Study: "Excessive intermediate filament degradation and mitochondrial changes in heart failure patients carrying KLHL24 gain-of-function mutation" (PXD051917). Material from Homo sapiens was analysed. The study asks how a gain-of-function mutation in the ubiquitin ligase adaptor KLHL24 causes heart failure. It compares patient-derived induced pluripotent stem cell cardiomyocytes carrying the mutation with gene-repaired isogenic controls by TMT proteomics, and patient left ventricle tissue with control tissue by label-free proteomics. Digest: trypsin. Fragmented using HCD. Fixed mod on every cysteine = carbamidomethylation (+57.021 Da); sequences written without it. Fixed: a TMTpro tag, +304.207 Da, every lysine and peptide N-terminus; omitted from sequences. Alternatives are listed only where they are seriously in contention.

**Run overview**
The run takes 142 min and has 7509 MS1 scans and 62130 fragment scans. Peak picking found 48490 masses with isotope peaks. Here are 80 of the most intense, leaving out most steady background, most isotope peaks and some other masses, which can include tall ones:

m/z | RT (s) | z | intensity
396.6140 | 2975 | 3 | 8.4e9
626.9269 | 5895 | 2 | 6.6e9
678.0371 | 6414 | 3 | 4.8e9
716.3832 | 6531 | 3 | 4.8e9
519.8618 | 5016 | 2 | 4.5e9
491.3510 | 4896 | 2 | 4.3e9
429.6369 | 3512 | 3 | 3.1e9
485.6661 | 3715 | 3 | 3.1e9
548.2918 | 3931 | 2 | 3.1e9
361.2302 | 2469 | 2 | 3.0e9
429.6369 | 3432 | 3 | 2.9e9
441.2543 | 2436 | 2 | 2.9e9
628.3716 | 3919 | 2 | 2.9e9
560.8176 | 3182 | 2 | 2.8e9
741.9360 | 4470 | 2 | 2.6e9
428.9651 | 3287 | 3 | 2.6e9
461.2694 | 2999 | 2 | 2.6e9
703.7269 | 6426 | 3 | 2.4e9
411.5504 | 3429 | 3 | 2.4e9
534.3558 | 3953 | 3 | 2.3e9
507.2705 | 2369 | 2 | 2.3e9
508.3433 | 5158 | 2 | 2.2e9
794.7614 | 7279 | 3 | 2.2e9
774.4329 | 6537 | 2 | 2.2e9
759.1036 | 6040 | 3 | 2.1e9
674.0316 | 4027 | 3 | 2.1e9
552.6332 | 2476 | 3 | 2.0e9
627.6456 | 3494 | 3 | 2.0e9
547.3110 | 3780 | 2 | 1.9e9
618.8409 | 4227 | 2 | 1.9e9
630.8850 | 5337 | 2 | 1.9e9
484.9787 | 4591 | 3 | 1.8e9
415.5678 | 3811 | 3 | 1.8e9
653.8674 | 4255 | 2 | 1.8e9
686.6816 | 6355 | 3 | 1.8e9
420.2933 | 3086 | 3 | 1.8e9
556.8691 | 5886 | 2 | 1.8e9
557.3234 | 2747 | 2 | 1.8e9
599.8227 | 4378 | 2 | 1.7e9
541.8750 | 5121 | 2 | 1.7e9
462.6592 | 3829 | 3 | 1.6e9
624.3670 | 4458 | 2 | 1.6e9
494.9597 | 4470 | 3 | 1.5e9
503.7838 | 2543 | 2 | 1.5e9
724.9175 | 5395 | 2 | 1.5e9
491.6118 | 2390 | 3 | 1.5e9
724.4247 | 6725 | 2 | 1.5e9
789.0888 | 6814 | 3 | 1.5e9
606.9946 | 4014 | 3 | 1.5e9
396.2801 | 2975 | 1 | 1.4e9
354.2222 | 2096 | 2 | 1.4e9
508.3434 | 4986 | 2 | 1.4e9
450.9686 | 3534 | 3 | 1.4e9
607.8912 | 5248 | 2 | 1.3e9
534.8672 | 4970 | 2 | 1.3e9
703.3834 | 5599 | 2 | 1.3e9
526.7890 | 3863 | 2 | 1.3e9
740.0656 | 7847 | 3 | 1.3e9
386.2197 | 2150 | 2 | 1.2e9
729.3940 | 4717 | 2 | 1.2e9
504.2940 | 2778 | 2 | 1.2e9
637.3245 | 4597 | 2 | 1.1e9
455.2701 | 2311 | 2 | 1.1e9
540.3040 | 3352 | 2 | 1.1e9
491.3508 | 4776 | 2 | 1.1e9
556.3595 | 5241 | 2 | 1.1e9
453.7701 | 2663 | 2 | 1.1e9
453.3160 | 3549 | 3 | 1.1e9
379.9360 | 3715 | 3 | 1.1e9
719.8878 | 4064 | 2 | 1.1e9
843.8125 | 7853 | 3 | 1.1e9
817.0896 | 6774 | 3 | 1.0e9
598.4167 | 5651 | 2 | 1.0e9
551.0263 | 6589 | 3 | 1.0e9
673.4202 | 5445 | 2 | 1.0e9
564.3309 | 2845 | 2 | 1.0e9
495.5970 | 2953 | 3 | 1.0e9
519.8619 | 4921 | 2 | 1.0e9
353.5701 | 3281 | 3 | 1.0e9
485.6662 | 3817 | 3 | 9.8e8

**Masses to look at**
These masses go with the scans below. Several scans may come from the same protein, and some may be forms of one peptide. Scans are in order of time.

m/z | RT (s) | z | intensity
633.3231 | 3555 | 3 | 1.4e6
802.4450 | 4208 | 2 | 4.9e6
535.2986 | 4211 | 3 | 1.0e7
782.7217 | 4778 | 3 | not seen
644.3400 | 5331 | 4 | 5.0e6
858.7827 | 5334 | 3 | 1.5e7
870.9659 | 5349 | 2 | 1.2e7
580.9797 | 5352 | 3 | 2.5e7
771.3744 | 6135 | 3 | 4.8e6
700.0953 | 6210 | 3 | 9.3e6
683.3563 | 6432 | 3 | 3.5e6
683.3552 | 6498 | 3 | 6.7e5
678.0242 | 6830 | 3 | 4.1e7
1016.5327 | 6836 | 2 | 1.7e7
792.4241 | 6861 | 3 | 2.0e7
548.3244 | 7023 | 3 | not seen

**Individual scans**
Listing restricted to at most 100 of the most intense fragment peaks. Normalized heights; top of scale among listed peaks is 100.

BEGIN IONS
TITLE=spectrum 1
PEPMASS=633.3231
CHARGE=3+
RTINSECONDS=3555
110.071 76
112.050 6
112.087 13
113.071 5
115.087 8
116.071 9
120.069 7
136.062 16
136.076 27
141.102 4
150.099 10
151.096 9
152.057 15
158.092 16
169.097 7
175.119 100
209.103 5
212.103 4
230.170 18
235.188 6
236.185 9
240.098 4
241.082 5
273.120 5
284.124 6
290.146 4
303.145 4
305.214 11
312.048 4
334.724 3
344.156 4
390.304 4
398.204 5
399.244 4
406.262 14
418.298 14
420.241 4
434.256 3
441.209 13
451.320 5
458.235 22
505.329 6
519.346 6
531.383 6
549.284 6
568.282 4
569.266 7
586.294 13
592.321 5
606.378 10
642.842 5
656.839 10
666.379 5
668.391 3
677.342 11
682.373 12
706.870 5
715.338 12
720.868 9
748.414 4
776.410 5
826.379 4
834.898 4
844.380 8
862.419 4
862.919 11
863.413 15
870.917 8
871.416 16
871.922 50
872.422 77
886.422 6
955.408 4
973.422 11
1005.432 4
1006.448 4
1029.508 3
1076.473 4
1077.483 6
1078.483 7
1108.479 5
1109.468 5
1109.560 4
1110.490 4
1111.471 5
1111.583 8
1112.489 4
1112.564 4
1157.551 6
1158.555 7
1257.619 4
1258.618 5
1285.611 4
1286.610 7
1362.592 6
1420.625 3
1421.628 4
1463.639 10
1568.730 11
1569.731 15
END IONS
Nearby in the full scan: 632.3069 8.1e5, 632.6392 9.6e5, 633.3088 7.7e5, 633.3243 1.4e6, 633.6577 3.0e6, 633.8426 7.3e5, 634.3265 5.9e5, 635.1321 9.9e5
Assignments: 175.119: y1 +R | 290.146: y2 +D | 458.235: y4 +PA | 586.294: y5 +Q | 715.338: y6 +E | 844.380: y7 +E | 973.422: y8 +E | 418.298: b1 +I | 519.346: b2 +T | 606.378: b3 +S | 592.321: b7^2 | 656.839: b8^2 +E | 720.868: b9^2 +Q | 862.419: b12^2 +PAD | 158.092: y1-NH3 | 273.120: y2-NH3 | 344.156: y3-NH3 | 441.209: y4-NH3 | 568.282: y5-H2O | 569.266: y5-NH3 | 955.408: y8-H2O | 1112.489: y9-NH3 | 1362.592: y11-NH3 | 1463.639: y12-NH3 | 390.304: a1 | 284.124: int(PAD) | 112.087: immonium R-NH3 | 136.076: immonium Y | 305.214: intact tag
Ranking:
* ITSYREEEQPADR, very high, 99%
Source protein: Titin (TTN, Q8WZ42)

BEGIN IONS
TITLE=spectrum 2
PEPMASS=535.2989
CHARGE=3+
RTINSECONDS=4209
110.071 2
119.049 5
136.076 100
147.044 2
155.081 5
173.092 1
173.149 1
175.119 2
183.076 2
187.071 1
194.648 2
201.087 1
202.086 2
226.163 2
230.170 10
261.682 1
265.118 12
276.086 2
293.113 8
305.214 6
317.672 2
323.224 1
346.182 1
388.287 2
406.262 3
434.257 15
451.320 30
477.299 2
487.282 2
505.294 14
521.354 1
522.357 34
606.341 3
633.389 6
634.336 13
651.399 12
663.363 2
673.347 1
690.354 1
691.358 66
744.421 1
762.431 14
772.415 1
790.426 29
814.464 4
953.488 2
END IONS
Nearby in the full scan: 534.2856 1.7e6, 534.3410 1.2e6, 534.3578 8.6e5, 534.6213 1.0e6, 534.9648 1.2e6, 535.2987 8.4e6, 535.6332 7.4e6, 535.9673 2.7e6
Assignments: 451.320: y1 +K | 226.163: y1^2 | 522.357: y2 +A | 261.682: y2^2 | 651.399: y3 +E | 814.464: y4 +Y | 434.257: b1 +E | 505.294: b2 +A | 634.336: b3 +E | 691.358: b4 +G | 790.426: b5 +V | 953.488: b6 +Y | 633.389: y3-H2O | 487.282: b2-H2O | 673.347: b4-H2O | 772.415: b5-H2O | 406.262: a1 | 477.299: a2 | 606.341: a3 | 663.363: a4 | 762.431: a5 | 173.092: int(AE-CO) | 183.076: int(AE-H2O) | 187.071: int(EG) | 201.087: int(AE) | 265.118: int(YE-CO) | 293.113: int(YE) | 136.076: immonium Y | 305.214: intact tag
Ranking:
* EAEGVYEAK, very high, 99%
Source protein: Titin (TTN, Q8WZ42)

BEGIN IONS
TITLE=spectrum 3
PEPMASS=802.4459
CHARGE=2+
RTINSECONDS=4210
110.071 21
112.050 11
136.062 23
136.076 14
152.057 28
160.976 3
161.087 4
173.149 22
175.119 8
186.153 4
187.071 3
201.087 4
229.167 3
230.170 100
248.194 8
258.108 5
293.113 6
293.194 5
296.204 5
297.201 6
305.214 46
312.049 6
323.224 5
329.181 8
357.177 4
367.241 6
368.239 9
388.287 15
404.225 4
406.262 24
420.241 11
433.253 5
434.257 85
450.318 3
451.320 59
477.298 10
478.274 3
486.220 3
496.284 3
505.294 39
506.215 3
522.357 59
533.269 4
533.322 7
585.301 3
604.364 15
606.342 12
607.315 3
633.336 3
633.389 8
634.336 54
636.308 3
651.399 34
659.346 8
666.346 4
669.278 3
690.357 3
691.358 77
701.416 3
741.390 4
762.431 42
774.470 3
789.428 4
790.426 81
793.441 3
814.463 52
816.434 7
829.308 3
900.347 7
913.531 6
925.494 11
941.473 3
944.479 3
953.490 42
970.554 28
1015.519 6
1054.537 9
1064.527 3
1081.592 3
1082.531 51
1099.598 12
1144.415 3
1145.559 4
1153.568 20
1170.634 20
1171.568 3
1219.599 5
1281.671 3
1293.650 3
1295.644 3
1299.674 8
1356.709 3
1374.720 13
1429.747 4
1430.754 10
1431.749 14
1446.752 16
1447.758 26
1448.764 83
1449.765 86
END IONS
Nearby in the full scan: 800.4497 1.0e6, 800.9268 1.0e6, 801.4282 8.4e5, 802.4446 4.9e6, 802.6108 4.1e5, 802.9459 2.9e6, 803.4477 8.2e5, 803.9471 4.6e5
Same neutral mass as scan 2, at another charge and at about the same time. Recurring here: scan 2's b3, b4, b5, b6, y1, y2, y3 and y4.
Assignments: 451.320: y1 +K | 522.357: y2 +A | 651.399: y3 +E | 814.463: y4 +Y | 913.531: y5 +V | 970.554: y6 +G | 1099.598: y7 +E | 1170.634: y8 +A | 434.257: b1 +E | 505.294: b2 +A | 634.336: b3 +E | 691.358: b4 +G | 790.426: b5 +V | 953.490: b6 +Y | 1082.531: b7 +E | 1153.568: b8 +A | 633.389: y3-H2O | 1081.592: y7-H2O | 1064.527: b7-H2O | 406.262: a1 | 477.298: a2 | 606.342: a3 | 762.431: a5 | 925.494: a6 | 1054.537: a7 | 793.441: p-H2O^2 | 187.071: int(EG) | 201.087: int(AE) | 258.108: int(AEG) | 293.113: int(YE) | 357.177: int(AEGV) | 136.076: immonium Y | 305.214: intact tag
Ranking:
* EAEGVYEAK, very high, 99%
Source protein: Titin (TTN, Q8WZ42)

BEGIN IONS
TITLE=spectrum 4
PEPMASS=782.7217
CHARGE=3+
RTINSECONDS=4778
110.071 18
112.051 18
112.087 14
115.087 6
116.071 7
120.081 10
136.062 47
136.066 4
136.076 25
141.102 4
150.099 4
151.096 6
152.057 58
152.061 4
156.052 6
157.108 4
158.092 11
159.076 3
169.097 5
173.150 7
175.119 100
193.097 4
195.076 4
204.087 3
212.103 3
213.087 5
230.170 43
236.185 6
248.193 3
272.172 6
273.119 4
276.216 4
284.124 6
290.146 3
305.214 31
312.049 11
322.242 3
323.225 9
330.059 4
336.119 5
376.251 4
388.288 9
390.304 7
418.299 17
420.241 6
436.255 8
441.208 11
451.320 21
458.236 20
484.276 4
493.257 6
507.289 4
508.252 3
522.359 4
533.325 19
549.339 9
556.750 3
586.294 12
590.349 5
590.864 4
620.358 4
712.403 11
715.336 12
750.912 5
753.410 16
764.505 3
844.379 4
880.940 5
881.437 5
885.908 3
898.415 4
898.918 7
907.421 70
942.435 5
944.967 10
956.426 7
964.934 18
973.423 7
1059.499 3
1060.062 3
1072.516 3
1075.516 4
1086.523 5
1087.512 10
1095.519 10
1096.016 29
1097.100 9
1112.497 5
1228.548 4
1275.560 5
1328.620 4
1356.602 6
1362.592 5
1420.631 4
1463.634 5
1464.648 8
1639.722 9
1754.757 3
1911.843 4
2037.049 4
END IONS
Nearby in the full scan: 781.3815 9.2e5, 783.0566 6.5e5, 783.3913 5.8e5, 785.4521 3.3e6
Compared with scan 1, this peptide measures about 448.20 Da heavier. Shared peaks include that scan's b1, y1, y2, y4, y5, y6, y7 and y8. Shifted by that mass, divided by the ion's charge: that scan's b8^2 to 880.940 (b12^2 here), b9^2 to 944.967 (b13^2 here), b12^2 to 1086.523 (b16^2 here).
Assignments: 175.119: y1 +R | 290.146: y2 +D | 458.236: y4 +PA | 586.294: y5 +Q | 715.336: y6 +E | 844.379: y7 +E | 973.423: y8 +E | 907.421: y15^2 | 964.934: y16^2 +D | 418.299: b1 +I | 533.325: b2 +D | 590.349: b3 +G | 753.410: b4 +Y | 880.940: b12^2 | 944.967: b13^2 +Q | 1086.523: b16^2 +PAD | 157.108: y1-H2O | 158.092: y1-NH3 | 273.119: y2-NH3 | 441.208: y4-NH3 | 1112.497: y9-NH3 | 556.750: y9-NH3^2 | 1275.560: y10-NH3 | 1362.592: y11-NH3 | 1463.634: y12-NH3 | 898.415: y15-H2O^2 | 1911.843: y16-NH3 | 956.426: y16-NH3^2 | 390.304: a1 | 141.102: int(PA-CO) | 169.097: int(PA) | 284.124: int(PAD) | 336.119: int(DGY) | 508.252: int(TSYR) | 112.087: immonium R-NH3 | 136.076: immonium Y | 305.214: intact tag | 881.437: b12^2 M+1 | 898.918: y15-H2O^2 M+1 | 1464.648: y12-NH3 M+1
Ranking:
* IDGYITSYREEEQPADR, very high, 99%
Source protein: Titin (TTN, Q8WZ42)

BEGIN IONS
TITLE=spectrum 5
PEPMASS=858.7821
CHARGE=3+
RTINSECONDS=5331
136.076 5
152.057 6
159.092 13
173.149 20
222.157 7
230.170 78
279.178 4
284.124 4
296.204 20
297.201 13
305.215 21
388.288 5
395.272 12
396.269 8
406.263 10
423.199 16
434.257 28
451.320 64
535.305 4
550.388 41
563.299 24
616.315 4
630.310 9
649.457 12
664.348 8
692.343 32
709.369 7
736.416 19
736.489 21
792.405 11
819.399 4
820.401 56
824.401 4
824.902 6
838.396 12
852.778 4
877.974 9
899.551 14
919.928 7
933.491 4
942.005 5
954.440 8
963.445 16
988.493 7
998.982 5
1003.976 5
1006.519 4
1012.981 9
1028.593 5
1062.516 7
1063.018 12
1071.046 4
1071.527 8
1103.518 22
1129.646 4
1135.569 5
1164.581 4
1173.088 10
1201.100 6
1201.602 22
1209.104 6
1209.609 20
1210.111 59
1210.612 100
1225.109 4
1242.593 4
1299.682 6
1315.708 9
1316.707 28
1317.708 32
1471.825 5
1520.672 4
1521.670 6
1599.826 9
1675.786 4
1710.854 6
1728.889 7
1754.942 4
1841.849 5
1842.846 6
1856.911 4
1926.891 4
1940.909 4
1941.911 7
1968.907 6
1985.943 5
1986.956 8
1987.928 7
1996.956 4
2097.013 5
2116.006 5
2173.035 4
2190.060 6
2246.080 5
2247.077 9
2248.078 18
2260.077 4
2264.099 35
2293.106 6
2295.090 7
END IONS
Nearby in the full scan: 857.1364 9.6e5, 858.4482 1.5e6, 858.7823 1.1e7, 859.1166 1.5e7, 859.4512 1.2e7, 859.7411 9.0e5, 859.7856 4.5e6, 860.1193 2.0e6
Assignments: 451.320: y1 +K | 550.388: y2 +V | 649.457: y3 +V | 736.489: y4 +S | 899.551: y5 +Y | 1028.593: y6 +E | 1129.646: y7 +T | 1471.825: y9 +RW | 736.416: y9^2 | 1754.942: y12 +PAD | 877.974: y12^2 | 942.005: y13^2 +Q | 1006.519: y14^2 +E | 1071.046: y15^2 +E | 434.257: b1 +E | 563.299: b2 +E | 692.343: b3 +E | 820.401: b4 +Q | 988.493: b6 +PA | 1103.518: b7 +D | 630.310: b8^2 +R | 1675.786: b11 +WTE | 838.396: b11^2 | 919.928: b12^2 +Y | 963.445: b13^2 +S | 1012.981: b14^2 +V | 1062.516: b15^2 +V | 933.491: y13-NH3^2 | 1242.593: b8-NH3 | 954.440: b13-H2O^2 | 1003.976: b14-H2O^2 | 406.263: a1 | 535.305: a2 | 664.348: a3 | 792.405: a4 | 852.778: p-H2O^3 | 284.124: int(PAD) | 136.076: immonium Y | 159.092: immonium W | 305.215: intact tag | 1063.018: b15^2 M+1
Ranking:
* EEEQPADRWTEYSVVK, very high, 99%
Source protein: Titin (TTN, Q8WZ42)

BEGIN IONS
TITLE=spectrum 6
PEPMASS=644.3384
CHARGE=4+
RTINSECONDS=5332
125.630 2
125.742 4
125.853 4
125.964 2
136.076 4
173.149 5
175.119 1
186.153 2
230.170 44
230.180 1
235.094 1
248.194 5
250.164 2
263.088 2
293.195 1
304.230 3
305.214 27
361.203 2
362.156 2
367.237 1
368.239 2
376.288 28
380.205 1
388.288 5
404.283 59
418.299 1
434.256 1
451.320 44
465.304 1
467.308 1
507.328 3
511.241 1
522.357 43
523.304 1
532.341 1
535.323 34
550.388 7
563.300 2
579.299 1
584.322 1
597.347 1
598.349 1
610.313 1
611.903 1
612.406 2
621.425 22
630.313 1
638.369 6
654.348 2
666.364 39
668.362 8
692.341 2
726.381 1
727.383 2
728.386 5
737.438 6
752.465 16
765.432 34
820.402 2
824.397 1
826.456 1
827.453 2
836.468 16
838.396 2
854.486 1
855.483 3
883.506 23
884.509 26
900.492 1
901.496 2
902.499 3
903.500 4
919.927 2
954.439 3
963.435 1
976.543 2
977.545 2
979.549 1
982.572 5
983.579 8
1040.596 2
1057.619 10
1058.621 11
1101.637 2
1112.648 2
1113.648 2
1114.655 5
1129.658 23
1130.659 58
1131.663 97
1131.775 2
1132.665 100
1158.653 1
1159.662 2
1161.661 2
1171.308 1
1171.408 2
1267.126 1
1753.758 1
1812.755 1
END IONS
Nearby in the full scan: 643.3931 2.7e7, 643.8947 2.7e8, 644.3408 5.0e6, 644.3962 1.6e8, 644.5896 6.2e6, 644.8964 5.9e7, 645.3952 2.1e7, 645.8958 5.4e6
The same neutral mass as scan 5, at another charge and at about the same time. Recurring here: scan 5's b3, b4, b8^2, b11^2, b12^2, b13^2, y1 and y2.
Assignments: 451.320: y1 +K | 550.388: y2 +V | 434.256: b1 +E | 563.300: b2 +E | 692.341: b3 +E | 820.402: b4 +Q | 630.313: b8^2 | 838.396: b11^2 +WTE | 919.927: b12^2 +Y | 963.435: b13^2 +S | 954.439: b13-H2O^2 | 136.076: immonium Y | 305.214: intact tag
Ranking:
* EEEQPADRWTEYSVVK, high, 90%
Source protein: Titin (TTN, Q8WZ42)

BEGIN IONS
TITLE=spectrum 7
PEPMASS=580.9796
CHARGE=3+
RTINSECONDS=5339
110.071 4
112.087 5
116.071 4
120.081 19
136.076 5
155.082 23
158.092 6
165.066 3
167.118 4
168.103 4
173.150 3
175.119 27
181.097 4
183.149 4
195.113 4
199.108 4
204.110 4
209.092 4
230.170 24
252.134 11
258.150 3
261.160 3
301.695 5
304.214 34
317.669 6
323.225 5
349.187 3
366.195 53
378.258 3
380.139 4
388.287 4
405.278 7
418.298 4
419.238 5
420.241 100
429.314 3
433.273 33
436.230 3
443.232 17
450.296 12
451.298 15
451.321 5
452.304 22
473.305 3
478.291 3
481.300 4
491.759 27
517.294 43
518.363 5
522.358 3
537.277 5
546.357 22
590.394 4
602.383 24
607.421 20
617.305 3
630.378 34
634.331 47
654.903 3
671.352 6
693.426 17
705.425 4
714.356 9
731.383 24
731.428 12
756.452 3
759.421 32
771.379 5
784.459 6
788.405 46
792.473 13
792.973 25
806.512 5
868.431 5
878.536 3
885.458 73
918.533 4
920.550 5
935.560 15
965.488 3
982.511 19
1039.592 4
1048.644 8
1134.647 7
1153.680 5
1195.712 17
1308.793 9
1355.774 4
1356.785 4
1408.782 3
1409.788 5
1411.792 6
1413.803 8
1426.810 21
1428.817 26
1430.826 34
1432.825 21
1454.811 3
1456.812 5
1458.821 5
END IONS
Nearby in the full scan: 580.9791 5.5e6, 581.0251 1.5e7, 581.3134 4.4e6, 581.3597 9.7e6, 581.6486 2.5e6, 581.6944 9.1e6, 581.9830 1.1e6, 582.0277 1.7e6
Assignments: 175.119: y1 +R | 436.230: y3 +NF | 537.277: y4 +T | 634.331: y5 +P | 317.669: y5^2 | 731.383: y6 +P | 366.195: y6^2 | 788.405: y7 +G | 885.458: y8 +P | 443.232: y8^2 | 982.511: y9 +P | 491.759: y9^2 | 420.241: b1 +D | 517.294: b2 +P | 630.378: b3 +I | 759.421: b4 +E | 158.092: y1-NH3 | 617.305: y5-NH3 | 714.356: y6-NH3 | 771.379: y7-NH3 | 868.431: y8-NH3 | 965.488: y9-NH3 | 602.383: a3 | 731.428: a4 | 155.082: int(PG) | 167.118: int(PP-CO) | 181.097: int(PT-H2O) | 195.113: int(PP) | 199.108: int(PT) | 252.134: int(PPG) | 349.187: int(PPGP) | 112.087: immonium R-NH3 | 120.081: immonium F
Ranking:
* DPIEPPGPPTNFR, very high, 99%
Source protein: Titin (TTN, Q8WZ42)
Probably mixed in: QIFLGGVDKR/3 at m/z 581.02, with 546.357: b2 | 607.421: y2 | 693.426: b3 | 806.512: b4 | 878.536: y5 | 920.550: b6 | 935.560: y6 | 1048.644: y7 | 1134.647: b8 | 1195.712: y8 | 1308.793: y9

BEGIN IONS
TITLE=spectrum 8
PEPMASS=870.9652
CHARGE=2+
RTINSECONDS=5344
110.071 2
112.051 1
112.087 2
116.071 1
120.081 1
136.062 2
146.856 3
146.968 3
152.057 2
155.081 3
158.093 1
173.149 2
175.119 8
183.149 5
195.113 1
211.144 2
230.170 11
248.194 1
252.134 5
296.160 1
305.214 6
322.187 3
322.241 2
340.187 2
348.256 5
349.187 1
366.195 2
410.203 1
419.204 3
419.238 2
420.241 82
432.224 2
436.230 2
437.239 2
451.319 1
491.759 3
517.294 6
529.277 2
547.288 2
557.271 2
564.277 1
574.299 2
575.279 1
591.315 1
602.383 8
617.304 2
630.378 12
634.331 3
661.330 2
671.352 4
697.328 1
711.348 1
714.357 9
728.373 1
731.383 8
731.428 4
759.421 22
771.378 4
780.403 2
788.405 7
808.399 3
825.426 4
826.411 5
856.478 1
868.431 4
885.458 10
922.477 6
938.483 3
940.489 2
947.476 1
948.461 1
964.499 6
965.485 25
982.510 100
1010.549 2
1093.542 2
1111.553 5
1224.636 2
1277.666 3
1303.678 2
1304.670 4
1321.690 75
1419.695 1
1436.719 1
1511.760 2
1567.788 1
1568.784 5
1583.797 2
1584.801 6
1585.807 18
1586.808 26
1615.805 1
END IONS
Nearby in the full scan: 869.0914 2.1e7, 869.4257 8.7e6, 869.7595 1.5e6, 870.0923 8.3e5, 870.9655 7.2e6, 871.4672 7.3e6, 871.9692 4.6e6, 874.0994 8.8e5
The same neutral mass as scan 7, at another charge and at about the same time. The peaks in common include that scan's y3, y5, y6, y6^2, y7, y8, y9 and y9^2.
Assignments: 175.119: y1 +R | 322.187: y2 +F | 436.230: y3 +N | 634.331: y5 +PT | 731.383: y6 +P | 366.195: y6^2 | 788.405: y7 +G | 885.458: y8 +P | 982.510: y9 +P | 491.759: y9^2 | 1111.553: y10 +E | 1224.636: y11 +I | 1321.690: y12 +P | 420.241: b1 +D | 517.294: b2 +P | 630.378: b3 +I | 759.421: b4 +E | 856.478: b5 +P | 1010.549: b7 +PG | 158.093: y1-NH3 | 419.204: y3-NH3 | 617.304: y5-NH3 | 714.357: y6-NH3 | 771.378: y7-NH3 | 868.431: y8-NH3 | 964.499: y9-H2O | 965.485: y9-NH3 | 1093.542: y10-H2O | 1303.678: y12-H2O | 1304.670: y12-NH3 | 602.383: a3 | 731.428: a4 | 155.081: int(PG) | 183.149: int(PI-CO) | 195.113: int(PP) | 211.144: int(PI) | 252.134: int(PPG) | 296.160: int(PPT) | 340.187: int(PIE) | 349.187: int(PPGP) | 410.203: int(PPTN) | 437.239: int(PIEP) | 547.288: int(PPGPPT) | 557.271: int(PPTNF) | 564.277: int(PGPPTN) | 591.315: int(PIEPPG) | 112.087: immonium R-NH3 | 120.081: immonium F | 305.214: intact tag
Ranking:
* DPIEPPGPPTNFR, very high, 99%
Source protein: Titin (TTN, Q8WZ42)

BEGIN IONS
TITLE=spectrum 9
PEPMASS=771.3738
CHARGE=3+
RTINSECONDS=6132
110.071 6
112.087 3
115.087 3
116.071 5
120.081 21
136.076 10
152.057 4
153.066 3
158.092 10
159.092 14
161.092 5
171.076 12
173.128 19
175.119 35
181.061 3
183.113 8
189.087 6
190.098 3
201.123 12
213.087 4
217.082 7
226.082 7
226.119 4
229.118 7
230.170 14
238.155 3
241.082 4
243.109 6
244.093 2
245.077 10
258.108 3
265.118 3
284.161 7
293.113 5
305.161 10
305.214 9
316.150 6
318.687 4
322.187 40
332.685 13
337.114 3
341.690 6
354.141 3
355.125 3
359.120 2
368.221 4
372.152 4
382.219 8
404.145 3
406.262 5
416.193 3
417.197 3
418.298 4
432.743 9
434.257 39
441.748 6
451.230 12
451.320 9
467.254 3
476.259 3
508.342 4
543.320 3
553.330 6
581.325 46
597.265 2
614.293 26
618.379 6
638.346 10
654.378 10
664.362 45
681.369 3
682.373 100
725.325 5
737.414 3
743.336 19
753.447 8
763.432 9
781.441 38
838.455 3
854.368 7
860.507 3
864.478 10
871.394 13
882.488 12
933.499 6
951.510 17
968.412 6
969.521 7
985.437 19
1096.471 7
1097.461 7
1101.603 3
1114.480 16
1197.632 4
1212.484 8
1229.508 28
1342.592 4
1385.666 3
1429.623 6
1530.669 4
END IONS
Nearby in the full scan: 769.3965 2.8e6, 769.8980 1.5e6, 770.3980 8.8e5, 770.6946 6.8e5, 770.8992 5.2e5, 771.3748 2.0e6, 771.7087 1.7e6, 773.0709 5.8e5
Assignments: 175.119: y1 +R | 322.187: y2 +F | 451.230: y3 +E | 226.119: y3^2 | 614.293: y4 +Y | 743.336: y5 +E | 871.394: y6 +Q | 985.437: y7 +N | 1114.480: y8 +E | 1229.508: y9 +D | 1342.592: y10 +L | 1429.623: y11 +S | 1530.669: y12 +T | 434.257: b1 +E | 581.325: b2 +F | 682.373: b3 +T | 781.441: b4 +V | 882.488: b5 +T | 969.521: b6 +S | 1197.632: b8 +LD | 158.092: y1-NH3 | 305.161: y2-NH3 | 597.265: y4-NH3 | 725.325: y5-H2O | 854.368: y6-NH3 | 968.412: y7-NH3 | 1096.471: y8-H2O | 1097.461: y8-NH3 | 1212.484: y9-NH3 | 664.362: b3-H2O | 763.432: b4-H2O | 864.478: b5-H2O | 951.510: b6-H2O | 406.262: a1 | 553.330: a2 | 654.378: a3 | 753.447: a4 | 161.092: int(TS-CO) | 171.076: int(TS-H2O) | 173.128: int(TV-CO) | 183.113: int(TV-H2O) | 189.087: int(TS) | 201.123: int(TV) | 217.082: int(DE-CO) | 226.082: int(EN-H2O) | 229.118: int(LD) | 243.109: int(NQ) | 244.093: int(EN) | 245.077: int(DE) | 258.108: int(QE) | 265.118: int(EY-CO) | 293.113: int(EY) | 316.150: int(SLD) | 354.141: int(ENQ-H2O) | 359.120: int(DEN) | 372.152: int(ENQ) | 417.197: int(TSLD) | 112.087: immonium R-NH3 | 120.081: immonium F | 136.076: immonium Y | 305.214: intact tag
Ranking:
* EFTVTSLDENQEYEFR with an M+1 precursor, very high, 99%
Source protein: Titin (TTN, Q8WZ42)

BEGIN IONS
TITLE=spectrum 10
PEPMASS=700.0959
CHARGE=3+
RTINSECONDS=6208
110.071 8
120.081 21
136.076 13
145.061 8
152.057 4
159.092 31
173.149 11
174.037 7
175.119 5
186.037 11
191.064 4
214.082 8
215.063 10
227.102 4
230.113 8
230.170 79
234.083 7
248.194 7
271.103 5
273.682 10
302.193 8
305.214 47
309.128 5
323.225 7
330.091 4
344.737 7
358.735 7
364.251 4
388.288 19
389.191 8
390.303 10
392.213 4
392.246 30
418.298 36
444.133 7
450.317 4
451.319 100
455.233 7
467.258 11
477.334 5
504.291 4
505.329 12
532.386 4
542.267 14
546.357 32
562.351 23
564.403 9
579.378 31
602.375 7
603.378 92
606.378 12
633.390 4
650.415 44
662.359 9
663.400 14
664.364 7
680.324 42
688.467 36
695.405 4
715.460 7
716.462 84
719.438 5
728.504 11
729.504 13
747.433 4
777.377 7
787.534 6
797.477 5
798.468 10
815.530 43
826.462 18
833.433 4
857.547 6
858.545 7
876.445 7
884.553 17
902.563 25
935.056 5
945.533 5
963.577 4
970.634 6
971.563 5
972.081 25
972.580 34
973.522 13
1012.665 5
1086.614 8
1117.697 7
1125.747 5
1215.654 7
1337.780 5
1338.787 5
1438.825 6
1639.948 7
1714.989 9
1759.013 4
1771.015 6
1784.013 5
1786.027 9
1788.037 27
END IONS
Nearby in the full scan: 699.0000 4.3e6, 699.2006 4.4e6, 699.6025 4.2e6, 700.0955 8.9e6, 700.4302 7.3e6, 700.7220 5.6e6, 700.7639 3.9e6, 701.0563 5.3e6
Assignments: 451.319: y1 +K | 1012.665: y3 +EK | 1125.747: y4 +L | 797.477: y8^2 | 392.246: b1 +S | 505.329: b2 +I | 606.378: b3 +T | 663.400: b4 +G | 826.462: b5 +Y | 973.522: b6 +F | 1086.614: b7 +L | 1215.654: b8 +E | 364.251: a1 | 477.334: a2 | 798.468: a5 | 945.533: a6 | 120.081: immonium F | 136.076: immonium Y | 305.214: intact tag
Ranking:
* SITGYFLEKK, very high, 99%
Source protein: Titin (TTN, Q8WZ42)

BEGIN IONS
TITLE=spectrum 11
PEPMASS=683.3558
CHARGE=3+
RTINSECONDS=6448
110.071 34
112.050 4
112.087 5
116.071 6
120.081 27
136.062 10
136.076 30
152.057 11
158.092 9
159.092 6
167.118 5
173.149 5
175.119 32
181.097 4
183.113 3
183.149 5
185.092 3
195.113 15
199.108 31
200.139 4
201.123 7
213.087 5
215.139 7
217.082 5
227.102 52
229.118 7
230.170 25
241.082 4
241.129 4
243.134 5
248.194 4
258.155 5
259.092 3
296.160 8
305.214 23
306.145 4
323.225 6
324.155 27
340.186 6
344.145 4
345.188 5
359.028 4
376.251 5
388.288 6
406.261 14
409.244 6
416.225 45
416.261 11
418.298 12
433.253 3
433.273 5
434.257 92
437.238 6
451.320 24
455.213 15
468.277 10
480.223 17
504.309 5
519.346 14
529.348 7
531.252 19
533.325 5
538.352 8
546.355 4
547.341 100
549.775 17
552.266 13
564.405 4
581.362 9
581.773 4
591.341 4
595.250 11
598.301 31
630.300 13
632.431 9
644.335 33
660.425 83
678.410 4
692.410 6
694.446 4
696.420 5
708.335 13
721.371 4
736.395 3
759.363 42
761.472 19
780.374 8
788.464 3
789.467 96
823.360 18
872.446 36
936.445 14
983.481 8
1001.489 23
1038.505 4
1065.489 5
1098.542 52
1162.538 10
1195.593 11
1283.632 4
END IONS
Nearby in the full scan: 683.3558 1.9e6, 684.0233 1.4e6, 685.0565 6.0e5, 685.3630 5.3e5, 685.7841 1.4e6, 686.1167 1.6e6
Assignments: 175.119: y1 +R | 480.223: y4 +ASM(+15.99) | 595.250: y5 +D | 708.335: y6 +L | 823.360: y7 +D | 936.445: y8 +I | 1065.489: y9 +E | 1162.538: y10 +P | 581.773: y10^2 | 630.300: y11^2 +P | 434.257: b1 +E | 547.341: b2 +I | 660.425: b3 +L | 789.467: b4 +E | 158.092: y1-NH3 | 258.155: y2-CH4SO | 345.188: y3-CH4SO | 416.225: y4-CH4SO | 531.252: y5-CH4SO | 644.335: y6-CH4SO | 759.363: y7-CH4SO | 872.446: y8-CH4SO | 1001.489: y9-CH4SO | 1098.542: y10-CH4SO | 549.775: y10-CH4SO^2 | 1195.593: y11-CH4SO | 598.301: y11-CH4SO^2 | 406.261: a1 | 519.346: a2 | 632.431: a3 | 761.472: a4 | 306.145: int(EPP-H2O) | 324.155: int(EPP) | 340.186: int(LEP) | 344.145: int(DLD) | 437.238: int(LEPP) | 455.213: int(PEID) | 552.266: int(PPEID) | 112.087: immonium R-NH3 | 305.214: intact tag
Ranking:
* EILEPPEIDLDASM(+15.99)R, very high, 99%
Source protein: Titin (TTN, Q8WZ42)

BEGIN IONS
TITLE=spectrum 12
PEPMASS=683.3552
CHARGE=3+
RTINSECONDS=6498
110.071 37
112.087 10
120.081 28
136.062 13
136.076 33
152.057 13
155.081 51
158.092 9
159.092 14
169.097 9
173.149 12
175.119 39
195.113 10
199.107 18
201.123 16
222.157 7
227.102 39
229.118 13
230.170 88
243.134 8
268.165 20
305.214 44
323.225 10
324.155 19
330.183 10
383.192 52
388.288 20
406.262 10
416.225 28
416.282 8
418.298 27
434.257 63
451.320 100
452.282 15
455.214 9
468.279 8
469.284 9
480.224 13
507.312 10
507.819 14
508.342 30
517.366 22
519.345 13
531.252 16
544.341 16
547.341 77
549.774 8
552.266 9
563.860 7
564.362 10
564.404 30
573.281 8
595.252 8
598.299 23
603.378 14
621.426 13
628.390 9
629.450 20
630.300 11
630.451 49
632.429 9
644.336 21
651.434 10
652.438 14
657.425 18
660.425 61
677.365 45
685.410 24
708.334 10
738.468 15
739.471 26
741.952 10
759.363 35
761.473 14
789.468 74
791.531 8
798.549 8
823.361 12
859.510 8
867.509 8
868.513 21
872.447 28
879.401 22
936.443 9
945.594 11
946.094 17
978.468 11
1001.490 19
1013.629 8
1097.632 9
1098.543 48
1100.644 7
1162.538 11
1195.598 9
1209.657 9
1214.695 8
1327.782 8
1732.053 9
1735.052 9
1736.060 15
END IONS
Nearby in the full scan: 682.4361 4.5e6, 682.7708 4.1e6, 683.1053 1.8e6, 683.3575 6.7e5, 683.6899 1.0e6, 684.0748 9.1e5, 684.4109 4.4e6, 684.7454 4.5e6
The same precursor as scan 11. Shared peaks include scan 11's y1, y4, y5, y6, y7, y8, y10 and y11^2.
Assignments: 175.119: y1 +R | 480.224: y4 +ASM(+15.99) | 595.252: y5 +D | 708.334: y6 +L | 823.361: y7 +D | 936.443: y8 +I | 1162.538: y10 +PE | 630.300: y11^2 +P | 434.257: b1 +E | 547.341: b2 +I | 660.425: b3 +L | 789.468: b4 +E | 158.092: y1-NH3 | 416.225: y4-CH4SO | 531.252: y5-CH4SO | 644.336: y6-CH4SO | 759.363: y7-CH4SO | 872.447: y8-CH4SO | 1001.490: y9-CH4SO | 1098.543: y10-CH4SO | 1195.598: y11-CH4SO | 598.299: y11-CH4SO^2 | 868.513: b5-H2O | 406.262: a1 | 519.345: a2 | 632.429: a3 | 761.473: a4 | 324.155: int(EPP) | 455.214: int(PEID) | 552.266: int(PPEID) | 112.087: immonium R-NH3 | 305.214: intact tag
Ranking:
* EILEPPEIDLDASM(+15.99)R, very high, 99%
Source protein: Titin (TTN, Q8WZ42)

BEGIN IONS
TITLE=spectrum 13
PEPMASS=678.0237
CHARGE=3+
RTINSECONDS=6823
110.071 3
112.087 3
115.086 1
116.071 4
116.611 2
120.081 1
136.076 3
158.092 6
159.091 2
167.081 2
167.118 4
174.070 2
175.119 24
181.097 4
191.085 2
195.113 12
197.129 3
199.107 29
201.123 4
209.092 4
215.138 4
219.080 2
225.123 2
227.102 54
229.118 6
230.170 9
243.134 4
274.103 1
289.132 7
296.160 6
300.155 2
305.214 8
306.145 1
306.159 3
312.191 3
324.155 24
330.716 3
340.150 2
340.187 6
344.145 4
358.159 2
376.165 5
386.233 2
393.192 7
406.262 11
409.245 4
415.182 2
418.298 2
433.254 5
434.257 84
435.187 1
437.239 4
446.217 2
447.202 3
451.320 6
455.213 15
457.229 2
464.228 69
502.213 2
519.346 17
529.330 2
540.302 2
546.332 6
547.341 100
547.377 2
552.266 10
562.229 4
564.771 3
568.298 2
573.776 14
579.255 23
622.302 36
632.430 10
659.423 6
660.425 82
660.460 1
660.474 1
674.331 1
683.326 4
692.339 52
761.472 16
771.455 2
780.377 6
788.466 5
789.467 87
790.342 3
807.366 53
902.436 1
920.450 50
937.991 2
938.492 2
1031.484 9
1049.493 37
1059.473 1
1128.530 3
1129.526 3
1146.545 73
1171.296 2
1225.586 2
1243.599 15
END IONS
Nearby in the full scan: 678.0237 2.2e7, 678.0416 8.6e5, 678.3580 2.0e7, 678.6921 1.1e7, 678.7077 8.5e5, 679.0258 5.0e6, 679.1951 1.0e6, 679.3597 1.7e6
Relative to scan 12, this peptide measures about 15.99 Da lighter. Recurring here: that scan's b1, b2, b3, b4 and y1. Shifted by that mass: scan 12's y4 to 464.228, y5 to 579.255, y6 to 692.339, y7 to 807.366, y8 to 920.450.
Assignments: 175.119: y1 +R | 306.159: y2 +M | 393.192: y3 +S | 464.228: y4 +A | 579.255: y5 +D | 692.339: y6 +L | 807.366: y7 +D | 920.450: y8 +I | 1049.493: y9 +E | 1146.545: y10 +P | 573.776: y10^2 | 1243.599: y11 +P | 622.302: y11^2 | 434.257: b1 +E | 547.341: b2 +I | 660.425: b3 +L | 789.467: b4 +E | 158.092: y1-NH3 | 289.132: y2-NH3 | 376.165: y3-NH3 | 446.217: y4-H2O | 447.202: y4-NH3 | 562.229: y5-NH3 | 674.331: y6-H2O | 790.342: y7-NH3 | 902.436: y8-H2O | 1031.484: y9-H2O | 1128.530: y10-H2O | 1129.526: y10-NH3 | 564.771: y10-H2O^2 | 1225.586: y11-H2O | 529.330: b2-H2O | 771.455: b4-H2O | 406.262: a1 | 519.346: a2 | 632.430: a3 | 761.472: a4 | 167.118: int(PP-CO) | 191.085: int(SM-CO) | 195.113: int(PP) | 199.107: int(EP-CO) | 201.123: int(ID-CO) | 209.092: int(EP-H2O) | 215.138: int(LE-CO) | 219.080: int(SM) | 225.123: int(LE-H2O) | 227.102: int(EP) | 229.118: int(ID) | 243.134: int(LE) | 274.103: int(DAS) | 300.155: int(LDA) | 306.145: int(EPP-H2O) | 324.155: int(EPP) | 340.150: int(EID-H2O) | 340.187: int(LEP) | 344.145: int(DLD) | 358.159: int(EID) | 415.182: int(DLDA) | 437.239: int(LEPP) | 455.213: int(PEID) | 457.229: int(IDLD) | 552.266: int(PPEID) | 568.298: int(PEIDL) | 683.326: int(PEIDLD) | 112.087: immonium R-NH3 | 305.214: intact tag
Ranking:
* EILEPPEIDLDASMR, very high, 99%
Source protein: Titin (TTN, Q8WZ42)

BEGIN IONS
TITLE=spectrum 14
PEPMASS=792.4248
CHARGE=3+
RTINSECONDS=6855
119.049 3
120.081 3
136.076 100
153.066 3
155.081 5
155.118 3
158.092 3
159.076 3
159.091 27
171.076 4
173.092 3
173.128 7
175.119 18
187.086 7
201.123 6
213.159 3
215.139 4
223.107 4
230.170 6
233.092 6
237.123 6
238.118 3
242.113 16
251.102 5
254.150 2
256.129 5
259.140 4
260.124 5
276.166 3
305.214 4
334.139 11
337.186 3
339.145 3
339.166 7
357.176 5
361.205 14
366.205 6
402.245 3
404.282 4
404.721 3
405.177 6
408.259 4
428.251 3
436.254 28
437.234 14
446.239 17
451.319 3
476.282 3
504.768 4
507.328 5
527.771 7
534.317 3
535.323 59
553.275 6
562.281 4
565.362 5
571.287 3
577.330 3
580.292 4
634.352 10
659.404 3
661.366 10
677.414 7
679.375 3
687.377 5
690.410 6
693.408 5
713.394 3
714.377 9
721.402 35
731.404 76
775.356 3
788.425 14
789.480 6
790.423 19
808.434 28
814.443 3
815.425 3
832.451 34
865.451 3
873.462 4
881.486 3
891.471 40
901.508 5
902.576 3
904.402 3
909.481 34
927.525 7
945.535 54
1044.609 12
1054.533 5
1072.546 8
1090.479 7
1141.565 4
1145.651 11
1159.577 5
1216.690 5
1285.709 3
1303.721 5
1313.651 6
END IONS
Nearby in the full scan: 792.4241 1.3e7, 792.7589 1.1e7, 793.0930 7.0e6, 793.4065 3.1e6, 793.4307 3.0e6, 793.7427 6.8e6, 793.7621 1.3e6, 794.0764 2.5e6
Assignments: 175.119: y1 +R | 276.166: y2 +T | 476.282: y4 +TV | 577.330: y5 +T | 634.352: y6 +G | 731.404: y7 +P | 366.205: y7^2 | 832.451: y8 +T | 945.535: y9 +L | 1044.609: y10 +V | 1145.651: y11 +T | 1216.690: y12 +A | 1303.721: y13 +S | 436.254: b1 +M | 535.323: b2 +V | 721.402: b3 +W | 808.434: b4 +S | 909.481: b5 +T | 1072.546: b6 +Y | 1159.577: b7 +S | 158.092: y1-NH3 | 259.140: y2-NH3 | 713.394: y7-H2O | 714.377: y7-NH3 | 814.443: y8-H2O | 815.425: y8-NH3 | 927.525: y9-H2O | 1285.709: y13-H2O | 790.423: b4-H2O | 891.471: b5-H2O | 1054.533: b6-H2O | 1141.565: b7-H2O | 1313.651: b9-H2O | 408.259: a1 | 507.328: a2 | 693.408: a3 | 881.486: a5 | 155.081: int(PG) | 159.076: int(SA) | 173.092: int(AT) | 173.128: int(TV-CO) | 201.123: int(TV) | 213.159: int(VL) | 215.139: int(LT) | 223.107: int(YS-CO) | 233.092: int(YS-H2O) | 238.118: int(TPG-H2O) | 242.113: int(SAT-H2O) | 251.102: int(YS) | 256.129: int(TPG) | 260.124: int(SAT) | 357.176: int(TPGT) | 136.076: immonium Y | 159.091: immonium W | 305.214: intact tag
Ranking:
* MVWSTYSATVLTPGTTVTR, very high, 99%
Source protein: Titin (TTN, Q8WZ42)
Probably mixed in: VVSSLQQEIWEEEDLNR/3 at m/z 793.41, with 402.245: y3 | 677.414: b4 | 775.356: y6 | 904.402: y7 | 1090.479: y8

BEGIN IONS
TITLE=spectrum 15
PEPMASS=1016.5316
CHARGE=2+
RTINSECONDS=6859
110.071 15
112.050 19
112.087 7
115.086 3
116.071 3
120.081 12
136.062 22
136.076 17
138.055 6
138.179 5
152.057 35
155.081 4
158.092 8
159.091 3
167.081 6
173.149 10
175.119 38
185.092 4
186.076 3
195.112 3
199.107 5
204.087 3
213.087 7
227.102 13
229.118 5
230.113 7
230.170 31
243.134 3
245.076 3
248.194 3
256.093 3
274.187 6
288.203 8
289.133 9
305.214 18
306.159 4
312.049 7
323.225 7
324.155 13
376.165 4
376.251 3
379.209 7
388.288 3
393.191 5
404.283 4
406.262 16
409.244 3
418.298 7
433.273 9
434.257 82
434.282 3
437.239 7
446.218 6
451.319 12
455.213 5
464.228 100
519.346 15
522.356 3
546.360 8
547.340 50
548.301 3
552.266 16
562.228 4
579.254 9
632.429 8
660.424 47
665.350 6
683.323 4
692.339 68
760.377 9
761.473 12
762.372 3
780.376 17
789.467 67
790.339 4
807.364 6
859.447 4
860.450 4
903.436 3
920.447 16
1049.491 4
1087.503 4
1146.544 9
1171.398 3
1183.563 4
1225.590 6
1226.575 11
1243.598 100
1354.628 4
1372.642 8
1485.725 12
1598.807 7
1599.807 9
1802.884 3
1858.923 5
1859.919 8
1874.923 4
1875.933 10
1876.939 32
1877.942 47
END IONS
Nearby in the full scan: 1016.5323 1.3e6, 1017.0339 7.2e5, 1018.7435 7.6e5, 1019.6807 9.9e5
The same neutral mass as scan 13, at another charge. The peaks in common include that scan's y4, y5, y6, y7, y8, y9, y10 and y11.
Assignments: 175.119: y1 +R | 306.159: y2 +M | 393.191: y3 +S | 464.228: y4 +A | 579.254: y5 +D | 692.339: y6 +L | 807.364: y7 +D | 920.447: y8 +I | 1049.491: y9 +E | 1146.544: y10 +P | 1243.598: y11 +P | 1372.642: y12 +E | 1485.725: y13 +L | 1598.807: y14 +I | 434.257: b1 +E | 547.340: b2 +I | 660.424: b3 +L | 789.467: b4 +E | 158.092: y1-NH3 | 289.133: y2-NH3 | 376.165: y3-NH3 | 446.218: y4-H2O | 562.228: y5-NH3 | 790.339: y7-NH3 | 1225.590: y11-H2O | 1226.575: y11-NH3 | 1354.628: y12-H2O | 406.262: a1 | 519.346: a2 | 632.429: a3 | 761.473: a4 | 195.112: int(PP) | 199.107: int(EP-CO) | 227.102: int(EP) | 229.118: int(ID) | 243.134: int(LE) | 324.155: int(EPP) | 437.239: int(LEPP) | 455.213: int(PEID) | 552.266: int(PPEID) | 665.350: int(PPEIDL) | 683.323: int(PEIDLD) | 112.087: immonium R-NH3 | 305.214: intact tag | 1599.807: y14 M+1
Ranking:
* EILEPPEIDLDASMR, very high, 99%
Source protein: Titin (TTN, Q8WZ42)

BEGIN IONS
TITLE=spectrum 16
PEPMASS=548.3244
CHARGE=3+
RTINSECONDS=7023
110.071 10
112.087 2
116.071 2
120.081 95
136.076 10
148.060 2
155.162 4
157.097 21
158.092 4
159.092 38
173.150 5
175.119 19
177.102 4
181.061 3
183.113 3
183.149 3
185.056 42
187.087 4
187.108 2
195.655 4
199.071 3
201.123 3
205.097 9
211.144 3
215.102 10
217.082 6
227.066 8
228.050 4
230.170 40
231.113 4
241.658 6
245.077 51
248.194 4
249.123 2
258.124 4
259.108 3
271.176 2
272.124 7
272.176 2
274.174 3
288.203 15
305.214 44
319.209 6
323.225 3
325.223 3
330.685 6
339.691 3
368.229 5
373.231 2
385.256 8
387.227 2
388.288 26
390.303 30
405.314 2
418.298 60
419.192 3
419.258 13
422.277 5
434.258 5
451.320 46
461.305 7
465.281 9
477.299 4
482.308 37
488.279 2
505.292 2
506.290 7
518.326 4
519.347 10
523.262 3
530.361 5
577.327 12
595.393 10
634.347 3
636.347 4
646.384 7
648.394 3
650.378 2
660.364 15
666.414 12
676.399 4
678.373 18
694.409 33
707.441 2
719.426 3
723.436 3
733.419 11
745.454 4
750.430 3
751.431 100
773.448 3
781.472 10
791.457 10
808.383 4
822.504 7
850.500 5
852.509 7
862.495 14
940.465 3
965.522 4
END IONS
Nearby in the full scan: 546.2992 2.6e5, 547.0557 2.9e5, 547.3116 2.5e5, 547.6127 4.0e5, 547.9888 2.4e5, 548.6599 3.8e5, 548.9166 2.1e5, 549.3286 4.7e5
Assignments: 175.119: y1 +R | 288.203: y2 +L | 385.256: y3 +P | 482.308: y4 +P | 241.658: y4^2 | 595.393: y5 +L | 781.472: y6 +W | 852.509: y7 +A | 419.258: b1 +N | 506.290: b2 +S | 577.327: b3 +A | 678.373: b4 +T | 791.457: b5 +L | 862.495: b6 +A | 158.092: y1-NH3 | 271.176: y2-NH3 | 368.229: y3-NH3 | 465.281: y4-NH3 | 488.279: b2-H2O | 660.364: b4-H2O | 773.448: b5-H2O | 650.378: a4 | 112.087: immonium R-NH3 | 159.092: immonium W | 305.214: intact tag
Ranking:
* NSATLAWLPPLR, very high, 99%
Source protein: Titin (TTN, Q8WZ42)
Probably mixed in: NVQVFLISGGFR/3 at m/z 547.65, with 518.326: b2 | 523.262: y5 | 636.347: y6 | 646.384: b3 | 745.454: b4

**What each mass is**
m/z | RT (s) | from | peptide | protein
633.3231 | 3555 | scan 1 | ITSYREEEQPADR | TTN
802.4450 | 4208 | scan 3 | EAEGVYEAK | TTN
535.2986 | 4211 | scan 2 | EAEGVYEAK | TTN
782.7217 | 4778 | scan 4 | IDGYITSYREEEQPADR | TTN
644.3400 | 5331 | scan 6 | EEEQPADRWTEYSVVK | TTN
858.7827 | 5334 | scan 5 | EEEQPADRWTEYSVVK | TTN
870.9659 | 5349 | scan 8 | DPIEPPGPPTNFR | TTN
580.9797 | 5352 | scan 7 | DPIEPPGPPTNFR | TTN
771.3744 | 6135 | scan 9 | EFTVTSLDENQEYEFR with an M+1 precursor | TTN
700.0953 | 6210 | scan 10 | SITGYFLEKK | TTN
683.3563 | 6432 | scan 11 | EILEPPEIDLDASM(+15.99)R | TTN
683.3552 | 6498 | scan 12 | EILEPPEIDLDASM(+15.99)R | TTN
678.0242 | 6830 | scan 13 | EILEPPEIDLDASMR | TTN
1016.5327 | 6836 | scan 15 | EILEPPEIDLDASMR | TTN
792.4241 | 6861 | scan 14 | MVWSTYSATVLTPGTTVTR | TTN
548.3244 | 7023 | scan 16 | NSATLAWLPPLR | TTN

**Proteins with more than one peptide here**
- Scans 1, 2, 3, 4, 5, 6, 7, 8, 9, 10, 11, 12, 13, 14, 15 and 16: 10 peptides of Titin (TTN, Q8WZ42). These scans cover residues 19268-19286, 19353-19362, 19419-19431, 19488-19503, 19526-19540, 19740-19751, 19757-19781 and 19813-19821 of its 34350 residues.